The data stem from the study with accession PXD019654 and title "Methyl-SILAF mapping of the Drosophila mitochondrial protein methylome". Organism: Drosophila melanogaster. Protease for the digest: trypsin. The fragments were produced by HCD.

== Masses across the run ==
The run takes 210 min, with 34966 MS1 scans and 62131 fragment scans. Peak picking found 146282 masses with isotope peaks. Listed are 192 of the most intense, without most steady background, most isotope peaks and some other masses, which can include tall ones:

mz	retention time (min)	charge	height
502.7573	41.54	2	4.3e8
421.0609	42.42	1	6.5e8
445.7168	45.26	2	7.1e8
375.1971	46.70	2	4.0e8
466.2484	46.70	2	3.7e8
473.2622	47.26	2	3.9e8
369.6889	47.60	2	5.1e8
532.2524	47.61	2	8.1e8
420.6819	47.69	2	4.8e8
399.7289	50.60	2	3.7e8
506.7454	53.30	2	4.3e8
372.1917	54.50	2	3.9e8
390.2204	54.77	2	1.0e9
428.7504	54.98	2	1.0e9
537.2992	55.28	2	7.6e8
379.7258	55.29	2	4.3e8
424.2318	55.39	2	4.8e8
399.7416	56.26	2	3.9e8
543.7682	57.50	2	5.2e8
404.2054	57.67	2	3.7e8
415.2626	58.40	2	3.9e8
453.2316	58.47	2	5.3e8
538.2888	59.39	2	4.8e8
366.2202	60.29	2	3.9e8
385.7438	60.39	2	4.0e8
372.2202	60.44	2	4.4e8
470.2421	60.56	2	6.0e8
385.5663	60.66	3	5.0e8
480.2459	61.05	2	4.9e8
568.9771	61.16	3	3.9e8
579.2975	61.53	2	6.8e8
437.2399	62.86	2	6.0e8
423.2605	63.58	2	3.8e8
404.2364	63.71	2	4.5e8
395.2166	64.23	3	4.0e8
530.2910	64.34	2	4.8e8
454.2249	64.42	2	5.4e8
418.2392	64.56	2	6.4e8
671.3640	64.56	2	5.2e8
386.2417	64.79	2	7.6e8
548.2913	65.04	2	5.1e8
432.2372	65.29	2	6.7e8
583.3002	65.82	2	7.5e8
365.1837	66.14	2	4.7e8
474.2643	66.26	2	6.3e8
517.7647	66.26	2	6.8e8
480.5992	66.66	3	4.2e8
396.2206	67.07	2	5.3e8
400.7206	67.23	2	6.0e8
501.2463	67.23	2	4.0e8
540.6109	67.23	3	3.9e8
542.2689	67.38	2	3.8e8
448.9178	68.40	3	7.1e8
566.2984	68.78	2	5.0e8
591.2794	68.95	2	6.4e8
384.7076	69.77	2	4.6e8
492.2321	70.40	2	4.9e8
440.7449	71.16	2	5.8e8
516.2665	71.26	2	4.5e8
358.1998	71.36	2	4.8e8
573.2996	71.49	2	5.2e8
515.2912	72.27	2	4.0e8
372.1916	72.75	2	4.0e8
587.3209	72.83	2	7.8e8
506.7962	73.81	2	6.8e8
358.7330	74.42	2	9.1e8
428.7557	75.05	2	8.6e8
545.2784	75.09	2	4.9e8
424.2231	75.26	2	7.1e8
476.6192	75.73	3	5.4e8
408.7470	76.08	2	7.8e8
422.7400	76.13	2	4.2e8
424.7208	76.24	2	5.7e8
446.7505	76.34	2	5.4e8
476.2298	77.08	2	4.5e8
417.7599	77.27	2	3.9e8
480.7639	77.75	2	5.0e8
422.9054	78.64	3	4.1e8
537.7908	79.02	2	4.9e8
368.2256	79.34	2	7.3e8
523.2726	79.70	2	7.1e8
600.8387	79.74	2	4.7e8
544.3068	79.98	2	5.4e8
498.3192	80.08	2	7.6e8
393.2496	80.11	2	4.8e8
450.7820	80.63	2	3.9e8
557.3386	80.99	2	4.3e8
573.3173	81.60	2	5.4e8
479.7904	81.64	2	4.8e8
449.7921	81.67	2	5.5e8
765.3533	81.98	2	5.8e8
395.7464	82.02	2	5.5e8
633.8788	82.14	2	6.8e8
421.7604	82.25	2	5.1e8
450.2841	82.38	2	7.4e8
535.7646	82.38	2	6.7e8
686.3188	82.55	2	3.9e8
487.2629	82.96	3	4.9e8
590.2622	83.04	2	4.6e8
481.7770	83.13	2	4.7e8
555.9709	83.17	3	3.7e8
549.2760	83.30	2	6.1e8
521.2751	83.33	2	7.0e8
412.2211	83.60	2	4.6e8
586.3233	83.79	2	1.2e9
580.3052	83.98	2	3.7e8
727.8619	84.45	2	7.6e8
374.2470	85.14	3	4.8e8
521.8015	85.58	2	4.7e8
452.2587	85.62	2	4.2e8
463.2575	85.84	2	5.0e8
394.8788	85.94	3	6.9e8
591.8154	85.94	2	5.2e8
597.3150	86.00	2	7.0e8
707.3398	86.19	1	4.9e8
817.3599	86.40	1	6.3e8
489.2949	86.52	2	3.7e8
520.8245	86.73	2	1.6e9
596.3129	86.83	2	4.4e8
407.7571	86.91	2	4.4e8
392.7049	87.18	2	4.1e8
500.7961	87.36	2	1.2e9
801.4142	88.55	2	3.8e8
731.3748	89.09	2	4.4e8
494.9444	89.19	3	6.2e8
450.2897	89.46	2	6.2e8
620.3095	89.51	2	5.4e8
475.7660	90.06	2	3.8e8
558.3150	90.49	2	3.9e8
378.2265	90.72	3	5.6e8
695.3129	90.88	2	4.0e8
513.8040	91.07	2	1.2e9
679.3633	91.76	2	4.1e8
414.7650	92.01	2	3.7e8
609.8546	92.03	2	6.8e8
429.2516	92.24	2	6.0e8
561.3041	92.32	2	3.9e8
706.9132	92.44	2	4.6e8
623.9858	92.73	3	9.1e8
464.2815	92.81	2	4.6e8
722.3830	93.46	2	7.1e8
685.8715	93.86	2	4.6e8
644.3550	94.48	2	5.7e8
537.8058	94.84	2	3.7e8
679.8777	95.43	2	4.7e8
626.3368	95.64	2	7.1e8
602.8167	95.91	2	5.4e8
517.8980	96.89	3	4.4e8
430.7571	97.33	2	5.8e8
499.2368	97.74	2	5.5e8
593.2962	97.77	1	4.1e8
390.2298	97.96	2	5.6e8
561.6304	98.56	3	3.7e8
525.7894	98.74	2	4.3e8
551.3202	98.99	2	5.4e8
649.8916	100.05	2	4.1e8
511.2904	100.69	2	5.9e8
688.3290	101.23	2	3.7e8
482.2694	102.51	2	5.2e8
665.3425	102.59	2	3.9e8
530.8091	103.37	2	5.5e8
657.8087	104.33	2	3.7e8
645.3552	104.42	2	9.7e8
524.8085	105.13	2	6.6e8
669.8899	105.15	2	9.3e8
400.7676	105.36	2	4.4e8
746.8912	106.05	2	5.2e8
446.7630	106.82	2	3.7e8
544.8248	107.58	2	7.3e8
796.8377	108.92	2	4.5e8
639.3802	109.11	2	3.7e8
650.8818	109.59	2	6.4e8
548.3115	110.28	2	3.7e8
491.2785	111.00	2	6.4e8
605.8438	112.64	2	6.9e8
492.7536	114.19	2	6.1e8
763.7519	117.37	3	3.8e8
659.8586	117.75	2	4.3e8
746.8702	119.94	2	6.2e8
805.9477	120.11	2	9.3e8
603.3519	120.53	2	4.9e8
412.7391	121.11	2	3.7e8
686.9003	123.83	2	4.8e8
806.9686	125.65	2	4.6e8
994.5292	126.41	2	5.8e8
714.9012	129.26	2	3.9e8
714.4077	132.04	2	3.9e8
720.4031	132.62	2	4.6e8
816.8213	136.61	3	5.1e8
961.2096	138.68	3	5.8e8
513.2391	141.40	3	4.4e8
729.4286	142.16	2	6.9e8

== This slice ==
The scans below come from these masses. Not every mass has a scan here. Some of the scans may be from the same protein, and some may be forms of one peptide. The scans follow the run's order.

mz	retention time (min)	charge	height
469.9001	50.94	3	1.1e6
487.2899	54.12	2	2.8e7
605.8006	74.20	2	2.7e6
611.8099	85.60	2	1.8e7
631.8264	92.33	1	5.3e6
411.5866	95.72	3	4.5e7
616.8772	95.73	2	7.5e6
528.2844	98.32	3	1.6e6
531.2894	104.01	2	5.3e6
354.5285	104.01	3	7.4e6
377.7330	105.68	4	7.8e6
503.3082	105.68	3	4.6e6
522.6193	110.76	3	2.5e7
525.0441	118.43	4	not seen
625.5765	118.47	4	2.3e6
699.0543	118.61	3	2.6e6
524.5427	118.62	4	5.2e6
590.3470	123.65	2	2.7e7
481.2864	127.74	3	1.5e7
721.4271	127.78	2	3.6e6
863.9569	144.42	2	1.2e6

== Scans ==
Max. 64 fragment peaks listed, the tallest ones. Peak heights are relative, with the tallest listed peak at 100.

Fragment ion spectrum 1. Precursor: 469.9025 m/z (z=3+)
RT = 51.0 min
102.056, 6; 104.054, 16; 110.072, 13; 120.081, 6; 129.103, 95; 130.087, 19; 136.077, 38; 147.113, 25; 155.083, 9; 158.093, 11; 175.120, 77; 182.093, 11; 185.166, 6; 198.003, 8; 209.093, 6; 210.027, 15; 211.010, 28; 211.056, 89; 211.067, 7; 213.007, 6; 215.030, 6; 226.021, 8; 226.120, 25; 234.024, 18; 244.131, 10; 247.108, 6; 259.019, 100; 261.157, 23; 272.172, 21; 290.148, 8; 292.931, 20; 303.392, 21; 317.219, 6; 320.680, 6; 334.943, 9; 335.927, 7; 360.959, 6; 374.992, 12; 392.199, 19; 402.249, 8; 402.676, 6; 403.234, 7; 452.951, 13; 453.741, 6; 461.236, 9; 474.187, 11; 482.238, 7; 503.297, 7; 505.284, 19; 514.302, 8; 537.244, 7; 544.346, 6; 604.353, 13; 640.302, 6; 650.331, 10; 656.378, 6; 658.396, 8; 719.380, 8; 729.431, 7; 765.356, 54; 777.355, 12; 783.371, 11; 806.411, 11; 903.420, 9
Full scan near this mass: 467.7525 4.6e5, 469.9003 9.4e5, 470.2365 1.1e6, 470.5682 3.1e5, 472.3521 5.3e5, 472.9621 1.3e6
Peak annotations:
| m/z | ion |
|---|---|
| 104.054 | immonium M |
| 129.103 | y1-H2O |
| 130.087 | y1-NH3 |
| 147.113 | y1 |
| 226.120 | b2-H2O |
| 244.131 | b2 |
| 261.157 | y2 |
| 392.199 | y3 |
| 402.676 | b7(2+) |
| 474.187 | b4 |
| 505.284 | y4 |
| 604.353 | y5 |
| 640.302 | y11(2+) |
| 719.380 | y6 |
| 806.411 | y7 |
| 903.420 | b8 |
Proposed peptides:
1. KDDDKSDVLMNK [90%]
Source protein: Probable cytochrome P450 12c1, mitochondrial (Cyp12c1, Q9VVR9)

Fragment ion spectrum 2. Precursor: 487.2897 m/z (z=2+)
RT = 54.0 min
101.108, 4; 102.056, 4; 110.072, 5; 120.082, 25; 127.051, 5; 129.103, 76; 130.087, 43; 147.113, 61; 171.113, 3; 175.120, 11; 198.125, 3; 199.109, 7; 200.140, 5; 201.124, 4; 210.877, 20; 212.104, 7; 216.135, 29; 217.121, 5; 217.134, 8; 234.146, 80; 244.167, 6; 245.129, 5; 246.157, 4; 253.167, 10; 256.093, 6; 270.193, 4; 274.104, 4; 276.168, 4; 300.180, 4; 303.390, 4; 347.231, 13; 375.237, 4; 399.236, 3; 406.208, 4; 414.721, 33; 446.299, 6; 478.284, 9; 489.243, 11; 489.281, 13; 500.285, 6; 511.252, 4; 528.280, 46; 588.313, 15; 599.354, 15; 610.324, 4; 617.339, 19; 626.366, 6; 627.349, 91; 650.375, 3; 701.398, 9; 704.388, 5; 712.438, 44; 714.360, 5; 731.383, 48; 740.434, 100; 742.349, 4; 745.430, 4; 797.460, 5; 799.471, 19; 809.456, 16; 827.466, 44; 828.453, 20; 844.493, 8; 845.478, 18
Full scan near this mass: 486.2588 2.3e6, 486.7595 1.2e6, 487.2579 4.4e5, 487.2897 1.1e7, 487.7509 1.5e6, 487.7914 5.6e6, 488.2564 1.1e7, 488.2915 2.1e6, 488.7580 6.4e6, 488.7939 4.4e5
Peak annotations:
| m/z | ion |
|---|---|
| 101.108 | immonium K |
| 102.056 | immonium E |
| 129.103 | y1-H2O |
| 130.087 | y1-NH3 |
| 147.113 | y1 |
| 201.124 | int(LS) |
| 216.135 | y2-H2O |
| 217.121 | y2-NH3 |
| 234.146 | y2 |
| 253.167 | b2-NH3 |
| 270.193 | b2 |
| 347.231 | y3 |
| 399.236 | b3 |
| 446.299 | y4 |
| 478.284 | prec-H2O(2+) |
| 500.285 | a4 |
| 511.252 | b4-NH3 |
| 528.280 | b4 |
| 599.354 | a5 |
| 610.324 | b5-NH3 |
| 627.349 | b5 |
| 704.388 | y6 |
| 712.438 | a6 |
| 740.434 | b6 |
| 799.471 | a7 |
| 809.456 | b7-H2O |
| 827.466 | b7 |
Proposed peptides:
1. LREEVLSK [99%]
Source protein: Probable cytochrome P450 12c1, mitochondrial (Cyp12c1, Q9VVR9)
Probably mixed in: FPNQNVTR [z=2] - y1 175.120, b2 245.129, y2 276.168, y3 375.237, y4 489.281, y5 617.339, y6 731.383

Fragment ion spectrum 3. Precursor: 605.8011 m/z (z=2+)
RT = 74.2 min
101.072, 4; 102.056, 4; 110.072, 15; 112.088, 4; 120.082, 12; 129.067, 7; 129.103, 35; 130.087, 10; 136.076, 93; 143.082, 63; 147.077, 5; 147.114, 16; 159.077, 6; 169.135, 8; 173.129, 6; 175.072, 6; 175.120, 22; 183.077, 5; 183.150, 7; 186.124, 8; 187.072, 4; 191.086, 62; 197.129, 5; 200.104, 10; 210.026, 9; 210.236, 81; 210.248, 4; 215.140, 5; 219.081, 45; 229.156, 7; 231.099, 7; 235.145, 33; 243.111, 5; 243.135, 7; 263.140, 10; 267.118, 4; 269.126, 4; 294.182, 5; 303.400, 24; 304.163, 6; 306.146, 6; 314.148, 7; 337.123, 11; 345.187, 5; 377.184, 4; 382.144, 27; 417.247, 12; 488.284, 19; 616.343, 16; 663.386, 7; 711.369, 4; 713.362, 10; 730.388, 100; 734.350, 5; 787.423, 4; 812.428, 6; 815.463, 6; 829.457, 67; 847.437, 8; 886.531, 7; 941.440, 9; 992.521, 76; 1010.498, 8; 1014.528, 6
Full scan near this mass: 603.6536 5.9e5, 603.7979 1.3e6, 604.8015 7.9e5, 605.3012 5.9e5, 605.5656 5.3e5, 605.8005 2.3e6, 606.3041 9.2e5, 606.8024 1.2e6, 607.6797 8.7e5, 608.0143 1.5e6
Peak annotations:
| m/z | ion |
|---|---|
| 101.072 | immonium Q |
| 102.056 | immonium E |
| 112.088 | immonium R-NH3 |
| 136.076 | immonium Y |
| 175.120 | y1 |
| 191.086 | a2 |
| 200.104 | int(QA) |
| 215.140 | int(IE-CO) |
| 219.081 | b2 |
| 235.145 | int(YV-CO) |
| 243.111 | int(NQ) |
| 243.135 | int(IE) |
| 263.140 | int(YV) |
| 304.163 | y2 |
| 314.148 | int(NQA) |
| 377.184 | int(YVN) |
| 382.144 | b3 |
| 417.247 | y3 |
| 488.284 | y4 |
| 616.343 | y5 |
| 713.362 | y6-NH3 |
| 730.388 | y6 |
| 812.428 | y7-NH3 |
| 829.457 | y7 |
| 992.521 | y8 |
Proposed peptides:
1. SMYVNQAIER [99%]
Source protein: Probable cytochrome P450 12c1, mitochondrial (Cyp12c1, Q9VVR9)

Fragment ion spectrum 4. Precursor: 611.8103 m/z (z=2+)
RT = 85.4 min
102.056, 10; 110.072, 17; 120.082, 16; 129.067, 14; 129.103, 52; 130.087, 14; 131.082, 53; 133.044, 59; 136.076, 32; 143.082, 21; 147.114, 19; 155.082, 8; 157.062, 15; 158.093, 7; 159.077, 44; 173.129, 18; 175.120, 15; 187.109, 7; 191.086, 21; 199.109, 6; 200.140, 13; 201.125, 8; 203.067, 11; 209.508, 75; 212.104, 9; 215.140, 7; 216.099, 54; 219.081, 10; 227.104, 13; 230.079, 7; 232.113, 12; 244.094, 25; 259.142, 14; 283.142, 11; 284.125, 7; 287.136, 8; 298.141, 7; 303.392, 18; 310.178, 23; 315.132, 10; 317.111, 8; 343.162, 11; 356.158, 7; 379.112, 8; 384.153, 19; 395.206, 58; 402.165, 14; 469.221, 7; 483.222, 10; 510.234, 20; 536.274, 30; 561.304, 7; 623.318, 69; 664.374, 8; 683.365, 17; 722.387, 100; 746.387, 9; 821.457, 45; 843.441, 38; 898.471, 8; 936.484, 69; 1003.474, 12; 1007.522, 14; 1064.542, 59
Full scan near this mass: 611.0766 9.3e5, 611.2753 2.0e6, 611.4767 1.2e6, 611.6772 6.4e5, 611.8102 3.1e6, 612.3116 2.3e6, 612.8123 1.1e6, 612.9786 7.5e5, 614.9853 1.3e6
Peak annotations:
| m/z | ion |
|---|---|
| 129.067 | int(AG) |
| 131.082 | a2 |
| 136.076 | immonium Y |
| 158.093 | y1-NH3 |
| 159.077 | b2 |
| 175.120 | y1 |
| 216.099 | b3 |
| 244.094 | int(GAD) |
| 259.142 | a4 |
| 287.136 | b4 |
| 315.132 | int(AGAD) |
| 343.162 | int(GADV) |
| 384.153 | b5-H2O |
| 395.206 | y3 |
| 402.165 | b5 |
| 483.222 | b6-H2O |
| 510.234 | y4 |
| 623.318 | y5 |
| 722.387 | y6 |
| 821.457 | y7 |
| 936.484 | y8 |
| 1007.522 | y9 |
| 1064.542 | y10 |
Proposed peptides:
1. SAGADVVLDGYR [99%]
Source protein: Probable cytochrome P450 12c1, mitochondrial (Cyp12c1, Q9VVR9)

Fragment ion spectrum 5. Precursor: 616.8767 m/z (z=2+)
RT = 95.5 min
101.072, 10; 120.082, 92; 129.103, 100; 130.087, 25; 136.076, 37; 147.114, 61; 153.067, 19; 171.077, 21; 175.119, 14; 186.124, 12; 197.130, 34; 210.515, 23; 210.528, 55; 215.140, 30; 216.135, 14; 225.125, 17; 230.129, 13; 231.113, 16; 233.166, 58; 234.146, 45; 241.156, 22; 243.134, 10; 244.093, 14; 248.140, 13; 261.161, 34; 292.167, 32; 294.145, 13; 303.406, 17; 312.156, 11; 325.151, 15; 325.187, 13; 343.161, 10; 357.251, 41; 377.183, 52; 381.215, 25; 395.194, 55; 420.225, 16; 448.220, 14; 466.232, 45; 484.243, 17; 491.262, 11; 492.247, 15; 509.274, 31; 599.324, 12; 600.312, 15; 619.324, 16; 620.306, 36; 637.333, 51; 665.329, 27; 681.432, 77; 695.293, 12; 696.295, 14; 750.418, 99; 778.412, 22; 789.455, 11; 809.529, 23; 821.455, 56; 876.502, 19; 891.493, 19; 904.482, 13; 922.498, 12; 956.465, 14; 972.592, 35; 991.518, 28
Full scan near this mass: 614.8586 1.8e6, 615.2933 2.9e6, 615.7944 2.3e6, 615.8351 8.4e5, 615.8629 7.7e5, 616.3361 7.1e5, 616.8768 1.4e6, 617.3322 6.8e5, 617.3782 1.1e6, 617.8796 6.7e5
Peak annotations:
| m/z | ion |
|---|---|
| 120.082 | immonium F |
| 129.103 | y1-H2O |
| 130.087 | y1-NH3 |
| 136.076 | immonium Y |
| 147.114 | y1 |
| 233.166 | a2 |
| 261.161 | b2 |
| 325.187 | b5(2+) |
| 357.251 | y3 |
| 681.432 | y6 |
| 809.529 | y7 |
| 876.502 | b7 |
| 972.592 | y8 |
Proposed peptides:
1. FLYKPNIPLK [99%]
Source protein: Probable cytochrome P450 12c1, mitochondrial (Cyp12c1, Q9VVR9)
Probably mixed in: ENVLIGEGAGFK [z=2] - b2 244.093, b3 343.161, y7 665.329, y8 778.412, y9 891.493

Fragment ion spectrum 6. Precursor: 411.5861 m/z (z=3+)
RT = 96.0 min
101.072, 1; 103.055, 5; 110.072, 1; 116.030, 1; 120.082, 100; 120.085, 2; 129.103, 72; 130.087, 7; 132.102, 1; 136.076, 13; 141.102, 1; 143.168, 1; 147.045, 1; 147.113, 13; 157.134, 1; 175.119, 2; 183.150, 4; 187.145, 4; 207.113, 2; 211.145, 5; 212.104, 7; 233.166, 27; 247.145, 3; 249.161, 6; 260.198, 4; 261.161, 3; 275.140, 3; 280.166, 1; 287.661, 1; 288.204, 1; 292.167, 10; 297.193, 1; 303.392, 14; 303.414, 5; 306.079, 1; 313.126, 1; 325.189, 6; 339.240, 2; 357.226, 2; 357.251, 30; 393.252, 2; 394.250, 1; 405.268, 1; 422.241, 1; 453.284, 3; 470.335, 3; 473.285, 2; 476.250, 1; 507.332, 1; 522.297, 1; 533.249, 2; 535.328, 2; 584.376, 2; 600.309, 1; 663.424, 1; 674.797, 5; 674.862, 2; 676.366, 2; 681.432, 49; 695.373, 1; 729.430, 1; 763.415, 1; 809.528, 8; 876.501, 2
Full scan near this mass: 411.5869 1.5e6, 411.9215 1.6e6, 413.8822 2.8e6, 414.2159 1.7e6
Same neutral mass as scan 5, at another charge. The peaks in common include scan 5's b2, b5(2+), b7, y1, y3, y6 and y7.
Peak annotations:
| m/z | ion |
|---|---|
| 120.082 | immonium F |
| 129.103 | y1-H2O |
| 130.087 | y1-NH3 |
| 136.076 | immonium Y |
| 147.113 | y1 |
| 183.150 | int(IP-CO) |
| 211.145 | int(IP) |
| 212.104 | int(PN) |
| 233.166 | a2 |
| 260.198 | y2 |
| 261.161 | b2 |
| 292.167 | int(YK) |
| 325.189 | b5(2+) |
| 339.240 | y3-H2O |
| 357.251 | y3 |
| 405.268 | y7(2+) |
| 422.241 | int(PNIP) |
| 453.284 | int(KPNI) |
| 470.335 | y4 |
| 535.328 | int(PNIPL) |
| 584.376 | y5 |
| 681.432 | y6 |
| 763.415 | b6 |
| 809.528 | y7 |
| 876.501 | b7 |
Proposed peptides:
1. FLYKPNIPLK [99%]
Source protein: Probable cytochrome P450 12c1, mitochondrial (Cyp12c1, Q9VVR9)

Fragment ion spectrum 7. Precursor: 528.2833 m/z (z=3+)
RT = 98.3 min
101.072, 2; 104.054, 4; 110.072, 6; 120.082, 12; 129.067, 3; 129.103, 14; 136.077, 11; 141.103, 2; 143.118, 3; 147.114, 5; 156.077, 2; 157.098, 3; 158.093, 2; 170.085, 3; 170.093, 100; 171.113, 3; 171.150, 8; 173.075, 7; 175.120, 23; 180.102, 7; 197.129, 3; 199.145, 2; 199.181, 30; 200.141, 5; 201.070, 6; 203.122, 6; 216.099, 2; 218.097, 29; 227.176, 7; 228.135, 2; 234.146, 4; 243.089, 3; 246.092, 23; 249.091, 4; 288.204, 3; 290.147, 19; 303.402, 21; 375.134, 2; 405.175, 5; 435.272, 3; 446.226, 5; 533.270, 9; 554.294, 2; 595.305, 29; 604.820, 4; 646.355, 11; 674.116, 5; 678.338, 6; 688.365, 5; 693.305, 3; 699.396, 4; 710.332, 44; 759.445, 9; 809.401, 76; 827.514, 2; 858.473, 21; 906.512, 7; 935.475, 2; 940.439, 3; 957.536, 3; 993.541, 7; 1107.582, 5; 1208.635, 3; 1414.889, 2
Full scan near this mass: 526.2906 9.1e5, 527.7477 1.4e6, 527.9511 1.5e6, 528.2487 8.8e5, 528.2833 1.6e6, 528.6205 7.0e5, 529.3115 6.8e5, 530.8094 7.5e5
Peak annotations:
| m/z | ion |
|---|---|
| 104.054 | immonium M |
| 120.082 | immonium F |
| 158.093 | y1-NH3 |
| 175.120 | y1 |
| 199.181 | a2 |
| 227.176 | b2 |
| 290.147 | y2 |
| 405.175 | y3 |
| 533.270 | y4 |
| 554.294 | y9(2+) |
| 604.820 | y10(2+) |
| 646.355 | y5 |
| 678.338 | y11(2+) |
| 759.445 | y6 |
| 906.512 | y7 |
| 993.541 | y8 |
| 1107.582 | y9 |
| 1208.635 | y10 |
Proposed peptides:
1. LLM(+15.99)TNSFLLKDDR at M+1 [99%]
Source protein: Probable cytochrome P450 12c1, mitochondrial (Cyp12c1, Q9VVR9)

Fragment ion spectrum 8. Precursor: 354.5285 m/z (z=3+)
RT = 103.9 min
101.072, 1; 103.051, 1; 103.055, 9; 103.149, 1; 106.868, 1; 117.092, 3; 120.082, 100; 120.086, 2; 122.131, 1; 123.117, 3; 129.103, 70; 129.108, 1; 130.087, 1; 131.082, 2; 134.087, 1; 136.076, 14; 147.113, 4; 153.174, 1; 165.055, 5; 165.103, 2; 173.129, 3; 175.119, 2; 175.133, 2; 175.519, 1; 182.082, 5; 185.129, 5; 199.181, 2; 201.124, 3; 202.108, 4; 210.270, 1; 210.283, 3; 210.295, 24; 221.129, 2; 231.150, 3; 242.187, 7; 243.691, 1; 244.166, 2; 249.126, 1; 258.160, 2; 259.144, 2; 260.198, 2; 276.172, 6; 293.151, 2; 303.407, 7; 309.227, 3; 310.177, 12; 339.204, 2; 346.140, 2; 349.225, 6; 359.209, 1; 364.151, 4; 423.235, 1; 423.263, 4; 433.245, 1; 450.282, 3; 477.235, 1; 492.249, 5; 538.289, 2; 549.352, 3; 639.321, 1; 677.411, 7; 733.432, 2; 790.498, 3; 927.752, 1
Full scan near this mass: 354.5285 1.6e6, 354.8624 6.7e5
Peak annotations:
| m/z | ion |
|---|---|
| 120.082 | immonium F |
| 136.076 | immonium Y |
| 182.082 | y1 |
| 258.160 | b2-H2O |
| 259.144 | b2-NH3 |
| 276.172 | b2 |
| 293.151 | y2-NH3 |
| 310.177 | y2 |
| 346.140 | int(FTD-H2O) |
| 364.151 | int(FTD) |
| 423.263 | y3 |
| 477.235 | int(FTDL) |
| 492.249 | int(KFTD) |
| 538.289 | y4 |
| 639.321 | b5 |
Proposed peptides:
1. FKFTDLKY [95%]
Source protein: Probable cytochrome P450 12c1, mitochondrial (Cyp12c1, Q9VVR9)

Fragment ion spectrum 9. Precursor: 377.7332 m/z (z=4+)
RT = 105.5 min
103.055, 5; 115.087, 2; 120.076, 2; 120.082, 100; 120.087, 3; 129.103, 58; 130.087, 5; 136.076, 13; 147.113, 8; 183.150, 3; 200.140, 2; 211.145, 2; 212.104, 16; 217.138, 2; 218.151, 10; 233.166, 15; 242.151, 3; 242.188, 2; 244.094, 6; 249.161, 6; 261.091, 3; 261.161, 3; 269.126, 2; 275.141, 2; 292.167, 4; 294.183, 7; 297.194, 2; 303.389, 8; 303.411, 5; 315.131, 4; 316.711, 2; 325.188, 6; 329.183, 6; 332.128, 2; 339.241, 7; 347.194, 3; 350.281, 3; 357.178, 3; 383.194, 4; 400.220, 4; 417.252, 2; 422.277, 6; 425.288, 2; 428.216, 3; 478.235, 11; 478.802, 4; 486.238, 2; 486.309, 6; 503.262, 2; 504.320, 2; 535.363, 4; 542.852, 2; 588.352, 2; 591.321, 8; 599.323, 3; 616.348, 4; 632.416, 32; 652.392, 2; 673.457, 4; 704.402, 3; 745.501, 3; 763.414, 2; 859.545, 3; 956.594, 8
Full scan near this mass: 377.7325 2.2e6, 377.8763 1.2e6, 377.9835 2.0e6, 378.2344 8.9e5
Relative to scan 5, the neutral mass is about 275.16 Da heavier. Recurring here: scan 5's b2, b5(2+) and y1. Moved by the same mass: that scan's y3 to 632.416 (y5 here), y6 to 956.594 (y8 here).
Peak annotations:
| m/z | ion |
|---|---|
| 120.082 | immonium F |
| 129.103 | y1-H2O |
| 130.087 | y1-NH3 |
| 136.076 | immonium Y |
| 147.113 | y1 |
| 183.150 | int(IP-CO) |
| 211.145 | int(IP) |
| 212.104 | int(PN) |
| 233.166 | a2 |
| 242.188 | int(LK) |
| 261.161 | b2 |
| 292.167 | int(YK) |
| 294.183 | y2 |
| 316.711 | y5(2+) |
| 325.188 | b5(2+) |
| 339.241 | int(PLK) |
| 422.277 | y3 |
| 478.802 | y8(2+) |
| 486.309 | int(PLKF) |
| 503.262 | int(YKPN) |
| 535.363 | y4 |
| 542.852 | y9(2+) |
| 632.416 | y5 |
| 745.501 | y6 |
| 763.414 | b6 |
| 859.545 | y7 |
| 956.594 | y8 |
Proposed peptides:
1. FLYKPNIPLKFK [99%]
Source protein: Probable cytochrome P450 12c1, mitochondrial (Cyp12c1, Q9VVR9)
Probably mixed in: ADGALLLMEAK [z=3] - y2 218.151, b3 244.094, b4 315.131, y3 347.194, b5 428.216, y4 478.235, y5 591.321, y6 704.402

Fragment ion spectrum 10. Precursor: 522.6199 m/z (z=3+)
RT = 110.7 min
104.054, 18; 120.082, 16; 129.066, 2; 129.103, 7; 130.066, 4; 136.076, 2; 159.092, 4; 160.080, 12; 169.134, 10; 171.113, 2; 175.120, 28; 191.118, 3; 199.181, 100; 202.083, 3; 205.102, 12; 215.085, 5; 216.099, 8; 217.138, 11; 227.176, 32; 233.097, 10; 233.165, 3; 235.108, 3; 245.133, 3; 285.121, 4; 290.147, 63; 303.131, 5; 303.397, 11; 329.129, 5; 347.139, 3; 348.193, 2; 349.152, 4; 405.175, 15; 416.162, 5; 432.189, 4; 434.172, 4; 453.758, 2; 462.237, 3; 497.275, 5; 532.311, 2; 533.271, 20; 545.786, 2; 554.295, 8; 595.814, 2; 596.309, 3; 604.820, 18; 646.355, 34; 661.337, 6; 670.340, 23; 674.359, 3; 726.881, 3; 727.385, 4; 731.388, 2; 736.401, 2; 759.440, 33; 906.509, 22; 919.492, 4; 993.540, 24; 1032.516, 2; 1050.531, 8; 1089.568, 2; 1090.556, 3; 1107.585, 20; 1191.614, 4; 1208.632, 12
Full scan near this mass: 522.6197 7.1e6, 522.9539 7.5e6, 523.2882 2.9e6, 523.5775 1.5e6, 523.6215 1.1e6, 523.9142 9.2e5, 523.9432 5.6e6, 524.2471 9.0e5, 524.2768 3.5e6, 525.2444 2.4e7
Peak annotations:
| m/z | ion |
|---|---|
| 104.054 | immonium M |
| 120.082 | immonium F |
| 175.120 | y1 |
| 199.181 | a2 |
| 202.083 | int(NS) |
| 205.102 | int(MT-CO) |
| 215.085 | int(MT-H2O) |
| 216.099 | int(TN) |
| 217.138 | int(LM-CO) |
| 227.176 | b2 |
| 233.097 | int(MT) |
| 235.108 | int(SF) |
| 245.133 | int(LM) |
| 285.121 | int(TNS-H2O) |
| 290.147 | y2 |
| 303.131 | int(TNS) |
| 329.129 | int(MTN-H2O) |
| 347.139 | int(MTN) |
| 348.193 | int(SFL) |
| 349.152 | int(NSF) |
| 405.175 | y3 |
| 434.172 | int(MTNS) |
| 453.758 | y7(2+) |
| 462.237 | int(NSFL) |
| 497.275 | y8(2+) |
| 533.271 | y4 |
| 545.786 | y9-NH3(2+) |
| 554.295 | y9(2+) |
| 595.814 | y10-H2O(2+) |
| 596.309 | y10-NH3(2+) |
| 604.820 | y10(2+) |
| 646.355 | y5 |
| 661.337 | y11-H2O(2+) |
| 670.340 | y11(2+) |
| 726.881 | y12(2+) |
| 727.385 | y12(2+) M+1 |
| 759.440 | y6 |
| 906.509 | y7 |
| 993.540 | y8 |
| 1089.568 | y9-H2O |
| 1090.556 | y9-NH3 |
| 1107.585 | y9 |
| 1191.614 | y10-NH3 |
| 1208.632 | y10 |
Proposed peptides:
1. LLMTNSFLLKDDR [99%]
Source protein: Probable cytochrome P450 12c1, mitochondrial (Cyp12c1, Q9VVR9)

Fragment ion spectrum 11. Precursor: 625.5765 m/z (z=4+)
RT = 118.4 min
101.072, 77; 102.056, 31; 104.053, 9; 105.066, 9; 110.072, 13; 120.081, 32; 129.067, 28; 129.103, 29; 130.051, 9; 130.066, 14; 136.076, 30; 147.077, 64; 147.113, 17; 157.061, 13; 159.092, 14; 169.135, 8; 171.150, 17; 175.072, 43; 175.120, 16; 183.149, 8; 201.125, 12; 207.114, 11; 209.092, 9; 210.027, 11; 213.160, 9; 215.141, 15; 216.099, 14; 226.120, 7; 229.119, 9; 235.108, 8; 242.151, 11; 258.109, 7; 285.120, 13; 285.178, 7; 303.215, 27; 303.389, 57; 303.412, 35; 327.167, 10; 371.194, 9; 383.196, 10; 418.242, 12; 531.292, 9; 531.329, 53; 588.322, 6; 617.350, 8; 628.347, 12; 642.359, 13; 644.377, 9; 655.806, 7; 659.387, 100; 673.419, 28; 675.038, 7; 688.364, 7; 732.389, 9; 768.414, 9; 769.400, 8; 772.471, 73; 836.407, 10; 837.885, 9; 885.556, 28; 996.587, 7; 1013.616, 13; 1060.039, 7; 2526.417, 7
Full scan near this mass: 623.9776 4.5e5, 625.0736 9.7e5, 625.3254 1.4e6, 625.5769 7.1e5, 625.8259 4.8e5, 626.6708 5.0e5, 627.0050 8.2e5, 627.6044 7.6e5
Peak annotations:
| m/z | ion |
|---|---|
| 101.072 | immonium Q |
| 102.056 | immonium E |
| 110.072 | immonium H |
| 129.103 | y1-H2O |
| 147.077 | a2 |
| 147.113 | y1 |
| 157.061 | b2-H2O |
| 175.072 | b2 |
| 201.125 | int(ID-CO) |
| 213.160 | int(VL) |
| 216.099 | int(SQ) |
| 229.119 | int(ID) |
| 242.151 | int(QL) |
| 258.109 | int(EQ) |
| 285.120 | b3-H2O |
| 303.215 | y2 |
| 371.194 | int(LEQ) |
| 418.242 | y3 |
| 531.329 | y4 |
| 642.359 | y5-NH3 |
| 659.387 | y5 |
| 675.038 | y17(3+) |
| 732.389 | y19(3+) |
| 772.471 | y6 |
| 885.556 | y7 |
| 996.587 | y8-NH3 |
| 1013.616 | y8 |
Proposed peptides:
1. SSQGDSNDHKSVLEQLLQIDRK at M+2 [98%]
Source protein: Probable cytochrome P450 12c1, mitochondrial (Cyp12c1, Q9VVR9)

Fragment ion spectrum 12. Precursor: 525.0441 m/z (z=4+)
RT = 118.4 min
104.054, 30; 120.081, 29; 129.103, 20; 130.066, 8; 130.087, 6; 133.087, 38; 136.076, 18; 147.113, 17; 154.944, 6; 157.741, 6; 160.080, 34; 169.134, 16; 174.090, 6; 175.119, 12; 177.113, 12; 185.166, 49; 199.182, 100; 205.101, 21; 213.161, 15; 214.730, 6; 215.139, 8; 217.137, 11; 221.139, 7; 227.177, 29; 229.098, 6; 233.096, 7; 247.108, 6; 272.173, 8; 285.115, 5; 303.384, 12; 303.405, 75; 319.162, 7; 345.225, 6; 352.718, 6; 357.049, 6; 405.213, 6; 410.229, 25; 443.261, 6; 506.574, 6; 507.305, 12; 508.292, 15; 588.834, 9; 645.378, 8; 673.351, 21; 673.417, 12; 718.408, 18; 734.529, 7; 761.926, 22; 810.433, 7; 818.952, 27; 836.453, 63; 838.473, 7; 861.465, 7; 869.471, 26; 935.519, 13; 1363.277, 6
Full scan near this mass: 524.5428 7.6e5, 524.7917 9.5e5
Peak annotations:
| m/z | ion |
|---|---|
| 104.054 | immonium M |
| 120.081 | immonium F |
| 136.076 | immonium Y |
| 175.119 | y1 |
| 199.182 | a2 |
| 227.177 | b2 |
| 272.173 | y2 |
| 352.718 | y5(2+) |
| 410.229 | y6(2+) |
| 508.292 | y12(3+) |
| 718.408 | y11(2+) |
| 761.926 | y12(2+) |
| 810.433 | y13-NH3(2+) |
| 818.952 | y13(2+) |
| 869.471 | y14(2+) |
Proposed peptides:
1. LLMTNSFLLKDDRLYPR at M+2 [99%]
Source protein: Probable cytochrome P450 12c1, mitochondrial (Cyp12c1, Q9VVR9)

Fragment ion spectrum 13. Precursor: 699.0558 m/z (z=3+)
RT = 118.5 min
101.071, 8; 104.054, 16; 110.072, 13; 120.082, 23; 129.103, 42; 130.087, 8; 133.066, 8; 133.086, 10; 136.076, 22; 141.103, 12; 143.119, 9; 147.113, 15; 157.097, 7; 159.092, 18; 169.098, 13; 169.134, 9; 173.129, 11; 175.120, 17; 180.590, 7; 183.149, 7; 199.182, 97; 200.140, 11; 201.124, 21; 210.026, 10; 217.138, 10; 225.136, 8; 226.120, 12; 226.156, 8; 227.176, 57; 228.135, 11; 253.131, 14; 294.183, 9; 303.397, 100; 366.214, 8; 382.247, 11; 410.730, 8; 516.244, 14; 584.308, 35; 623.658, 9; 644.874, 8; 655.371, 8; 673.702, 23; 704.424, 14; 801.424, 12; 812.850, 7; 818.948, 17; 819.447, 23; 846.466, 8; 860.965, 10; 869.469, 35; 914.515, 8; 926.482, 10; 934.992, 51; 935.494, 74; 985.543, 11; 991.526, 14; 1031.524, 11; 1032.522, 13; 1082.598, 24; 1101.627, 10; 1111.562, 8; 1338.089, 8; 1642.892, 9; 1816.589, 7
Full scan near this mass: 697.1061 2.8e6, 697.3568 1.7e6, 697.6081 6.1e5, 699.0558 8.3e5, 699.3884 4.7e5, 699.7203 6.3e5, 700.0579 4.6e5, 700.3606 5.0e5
Compared with scan 10, the neutral mass is about 529.31 Da heavier. Shared peaks include scan 10's b2 and y1. Shifted by that mass, divided by the ion's charge: that scan's y2 to 819.447 (y6 here), y9(2+) to 818.948 (y13(2+) here), y10(2+) to 869.469 (y14(2+) here), y11(2+) to 934.992 (y15(2+) here), y12(2+) to 991.526 (y16(2+) here).
Peak annotations:
| m/z | ion |
|---|---|
| 104.054 | immonium M |
| 120.082 | immonium F |
| 136.076 | immonium Y |
| 175.120 | y1 |
| 199.182 | a2 |
| 227.176 | b2 |
| 644.874 | y10(2+) |
| 704.424 | y5 |
| 818.948 | y13(2+) |
| 819.447 | y6 |
| 860.965 | y14-NH3(2+) |
| 869.469 | y14(2+) |
| 926.482 | y15-NH3(2+) |
| 934.992 | y15(2+) |
| 935.494 | y15(2+) M+1 |
| 991.526 | y16(2+) |
| 1642.892 | b14-H2O |
Proposed peptides:
1. LLMTNSFLLKDDRLYPR [98%]
Source protein: Probable cytochrome P450 12c1, mitochondrial (Cyp12c1, Q9VVR9)

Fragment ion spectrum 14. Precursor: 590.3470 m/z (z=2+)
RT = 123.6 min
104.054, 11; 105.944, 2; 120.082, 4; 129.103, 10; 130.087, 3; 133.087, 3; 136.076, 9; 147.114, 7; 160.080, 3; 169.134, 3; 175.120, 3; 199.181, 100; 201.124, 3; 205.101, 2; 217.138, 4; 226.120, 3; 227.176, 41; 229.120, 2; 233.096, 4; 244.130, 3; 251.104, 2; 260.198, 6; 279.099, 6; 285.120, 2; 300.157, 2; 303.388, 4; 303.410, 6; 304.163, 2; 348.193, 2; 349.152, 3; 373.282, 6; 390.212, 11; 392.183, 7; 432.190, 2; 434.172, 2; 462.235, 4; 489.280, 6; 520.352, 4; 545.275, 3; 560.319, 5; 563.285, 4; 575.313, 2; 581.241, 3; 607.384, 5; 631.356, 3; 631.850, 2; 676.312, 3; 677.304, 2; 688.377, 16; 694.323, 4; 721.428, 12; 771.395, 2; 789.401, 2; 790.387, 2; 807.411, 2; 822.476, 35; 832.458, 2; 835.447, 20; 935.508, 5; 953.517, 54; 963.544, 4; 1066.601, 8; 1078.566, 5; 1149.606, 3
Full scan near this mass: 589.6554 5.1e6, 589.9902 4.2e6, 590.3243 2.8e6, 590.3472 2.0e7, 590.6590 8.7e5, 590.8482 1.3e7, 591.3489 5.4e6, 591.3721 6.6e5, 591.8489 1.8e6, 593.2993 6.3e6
Against scan 10, this peptide measures about 386.16 Da lighter. Recurring here: that scan's b2. Moved by the same mass: scan 10's y4 to 147.114 (y1 here), y5 to 260.198 (y2 here), y6 to 373.282 (y3 here), y7 to 520.352 (y4 here), y8 to 607.384 (y5 here).
Peak annotations:
| m/z | ion |
|---|---|
| 104.054 | immonium M |
| 120.082 | immonium F |
| 129.103 | y1-H2O |
| 130.087 | y1-NH3 |
| 147.114 | y1 |
| 199.181 | a2 |
| 205.101 | int(MT-CO) |
| 227.176 | b2 |
| 233.096 | int(MT) |
| 260.198 | y2 |
| 348.193 | int(SFL) |
| 349.152 | int(NSF) |
| 373.282 | y3 |
| 434.172 | int(MTNS) |
| 462.235 | int(NSFL) |
| 520.352 | y4 |
| 607.384 | y5 |
| 721.428 | y6 |
| 789.401 | b7-H2O |
| 790.387 | b7-NH3 |
| 807.411 | b7 |
| 822.476 | y7 |
| 935.508 | y8-H2O |
| 953.517 | y8 |
| 1066.601 | y9 |
Proposed peptides:
1. LLMTNSFLLK [99%]
Source protein: Probable cytochrome P450 12c1, mitochondrial (Cyp12c1, Q9VVR9)
Probably mixed in: LLYDLADKFGAAVGASR [z=3] - y1 175.120, y4 390.212, y5 489.280, y6 560.319, y7 631.356, y8 688.377, y9 835.447, y10 963.544, y11 1078.566, y12 1149.606

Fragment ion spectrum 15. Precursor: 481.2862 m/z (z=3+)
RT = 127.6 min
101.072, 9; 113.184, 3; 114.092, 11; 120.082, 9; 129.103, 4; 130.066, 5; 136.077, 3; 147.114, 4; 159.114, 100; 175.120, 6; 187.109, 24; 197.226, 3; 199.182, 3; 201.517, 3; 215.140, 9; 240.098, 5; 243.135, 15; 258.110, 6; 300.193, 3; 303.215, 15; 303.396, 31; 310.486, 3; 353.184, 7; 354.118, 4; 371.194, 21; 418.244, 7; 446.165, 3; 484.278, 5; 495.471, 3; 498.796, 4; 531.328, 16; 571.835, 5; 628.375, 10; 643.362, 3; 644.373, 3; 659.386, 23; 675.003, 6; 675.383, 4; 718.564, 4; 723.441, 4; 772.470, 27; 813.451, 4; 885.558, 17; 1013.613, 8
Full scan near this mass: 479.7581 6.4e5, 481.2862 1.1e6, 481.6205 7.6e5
Peak annotations:
| m/z | ion |
|---|---|
| 101.072 | immonium Q |
| 129.103 | y1-H2O |
| 147.114 | y1 |
| 159.114 | a2 |
| 187.109 | b2 |
| 215.140 | int(LE-CO) |
| 240.098 | int(EQ-H2O) |
| 243.135 | int(LE) |
| 258.110 | int(EQ) |
| 300.193 | b3 |
| 303.215 | y2 |
| 353.184 | int(LEQ-H2O) |
| 371.194 | int(LEQ) |
| 418.244 | y3 |
| 484.278 | int(LEQL) |
| 498.796 | y8-NH3(2+) |
| 531.328 | y4 |
| 571.835 | y9(2+) |
| 628.375 | y10(2+) |
| 659.386 | y5 |
| 772.470 | y6 |
| 885.558 | y7 |
| 1013.613 | y8 |
Proposed peptides:
1. SVLEQLLQIDRK [99%]
Source protein: Probable cytochrome P450 12c1, mitochondrial (Cyp12c1, Q9VVR9)

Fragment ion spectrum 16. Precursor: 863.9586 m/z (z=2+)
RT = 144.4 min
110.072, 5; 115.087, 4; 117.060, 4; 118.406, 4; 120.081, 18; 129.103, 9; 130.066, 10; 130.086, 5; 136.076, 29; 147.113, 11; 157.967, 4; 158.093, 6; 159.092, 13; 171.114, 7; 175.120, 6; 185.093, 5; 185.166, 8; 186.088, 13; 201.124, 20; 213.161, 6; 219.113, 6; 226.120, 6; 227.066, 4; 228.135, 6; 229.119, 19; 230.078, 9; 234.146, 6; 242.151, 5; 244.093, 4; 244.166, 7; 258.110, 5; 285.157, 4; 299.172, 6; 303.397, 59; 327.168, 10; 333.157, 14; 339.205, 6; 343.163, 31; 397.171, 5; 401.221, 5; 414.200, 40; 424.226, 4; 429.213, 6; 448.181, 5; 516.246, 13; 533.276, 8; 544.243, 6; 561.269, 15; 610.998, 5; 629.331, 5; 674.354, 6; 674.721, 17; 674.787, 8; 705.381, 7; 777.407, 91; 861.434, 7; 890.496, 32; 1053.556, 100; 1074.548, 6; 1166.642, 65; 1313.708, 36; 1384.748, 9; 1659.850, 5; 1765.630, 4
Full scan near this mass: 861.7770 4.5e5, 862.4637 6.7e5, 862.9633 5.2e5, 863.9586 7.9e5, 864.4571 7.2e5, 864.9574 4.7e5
Peak annotations:
| m/z | ion |
|---|---|
| 120.081 | immonium F |
| 136.076 | immonium Y |
| 158.093 | y1-NH3 |
| 175.120 | y1 |
| 186.088 | int(NA) |
| 201.124 | a2 |
| 219.113 | int(AF) |
| 228.135 | int(LN) |
| 229.119 | b2 |
| 299.172 | int(LNA) |
| 333.157 | int(NAF) |
| 343.163 | b3 |
| 397.171 | b4-NH3 |
| 414.200 | b4 |
| 424.226 | int(FIY) |
| 533.276 | a5 |
| 544.243 | b5-NH3 |
| 561.269 | b5 |
| 674.354 | b6 |
| 777.407 | y7 |
| 890.496 | y8 |
| 1053.556 | y9 |
| 1166.642 | y10 |
| 1313.708 | y11 |
| 1384.748 | y12 |
Proposed peptides:
1. DLNAFIYLPFGFGPR [99%]
Source protein: Probable cytochrome P450 12c1, mitochondrial (Cyp12c1, Q9VVR9)

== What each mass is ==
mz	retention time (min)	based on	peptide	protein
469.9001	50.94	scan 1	KDDDKSDVLMNK	Cyp12c1
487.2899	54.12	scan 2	LREEVLSK	Cyp12c1
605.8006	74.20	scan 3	SMYVNQAIER	Cyp12c1
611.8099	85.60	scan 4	SAGADVVLDGYR	Cyp12c1
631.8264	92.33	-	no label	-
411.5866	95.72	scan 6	FLYKPNIPLK	Cyp12c1
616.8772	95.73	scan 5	FLYKPNIPLK	Cyp12c1
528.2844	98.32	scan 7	LLM(+15.99)TNSFLLKDDR at M+1	Cyp12c1
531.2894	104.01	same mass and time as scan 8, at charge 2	FKFTDLKY	Cyp12c1
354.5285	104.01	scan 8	FKFTDLKY	Cyp12c1
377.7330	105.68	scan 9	FLYKPNIPLKFK	Cyp12c1
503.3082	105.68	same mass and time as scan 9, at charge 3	FLYKPNIPLKFK	Cyp12c1
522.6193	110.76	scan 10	LLMTNSFLLKDDR	Cyp12c1
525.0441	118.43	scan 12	LLMTNSFLLKDDRLYPR at M+2	Cyp12c1
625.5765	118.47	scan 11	SSQGDSNDHKSVLEQLLQIDRK at M+2	Cyp12c1
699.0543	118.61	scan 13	LLMTNSFLLKDDRLYPR	Cyp12c1
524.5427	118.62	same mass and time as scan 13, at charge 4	LLMTNSFLLKDDRLYPR	Cyp12c1
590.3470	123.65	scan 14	LLMTNSFLLK	Cyp12c1
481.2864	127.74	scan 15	SVLEQLLQIDRK	Cyp12c1
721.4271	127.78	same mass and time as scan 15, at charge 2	SVLEQLLQIDRK	Cyp12c1
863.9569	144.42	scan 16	DLNAFIYLPFGFGPR	Cyp12c1

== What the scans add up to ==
- Scans 1, 2, 3, 4, 5, 6, 7, 8, 9, 10, 11, 12, 13, 14, 15 and 16: 13 peptides of Probable cytochrome P450 12c1, mitochondrial (Cyp12c1, Q9VVR9). These scans cover residues 276-285, 290-311, 349-356, 395-406, 413-429, 442-468 and 507-524 of its 524 residues.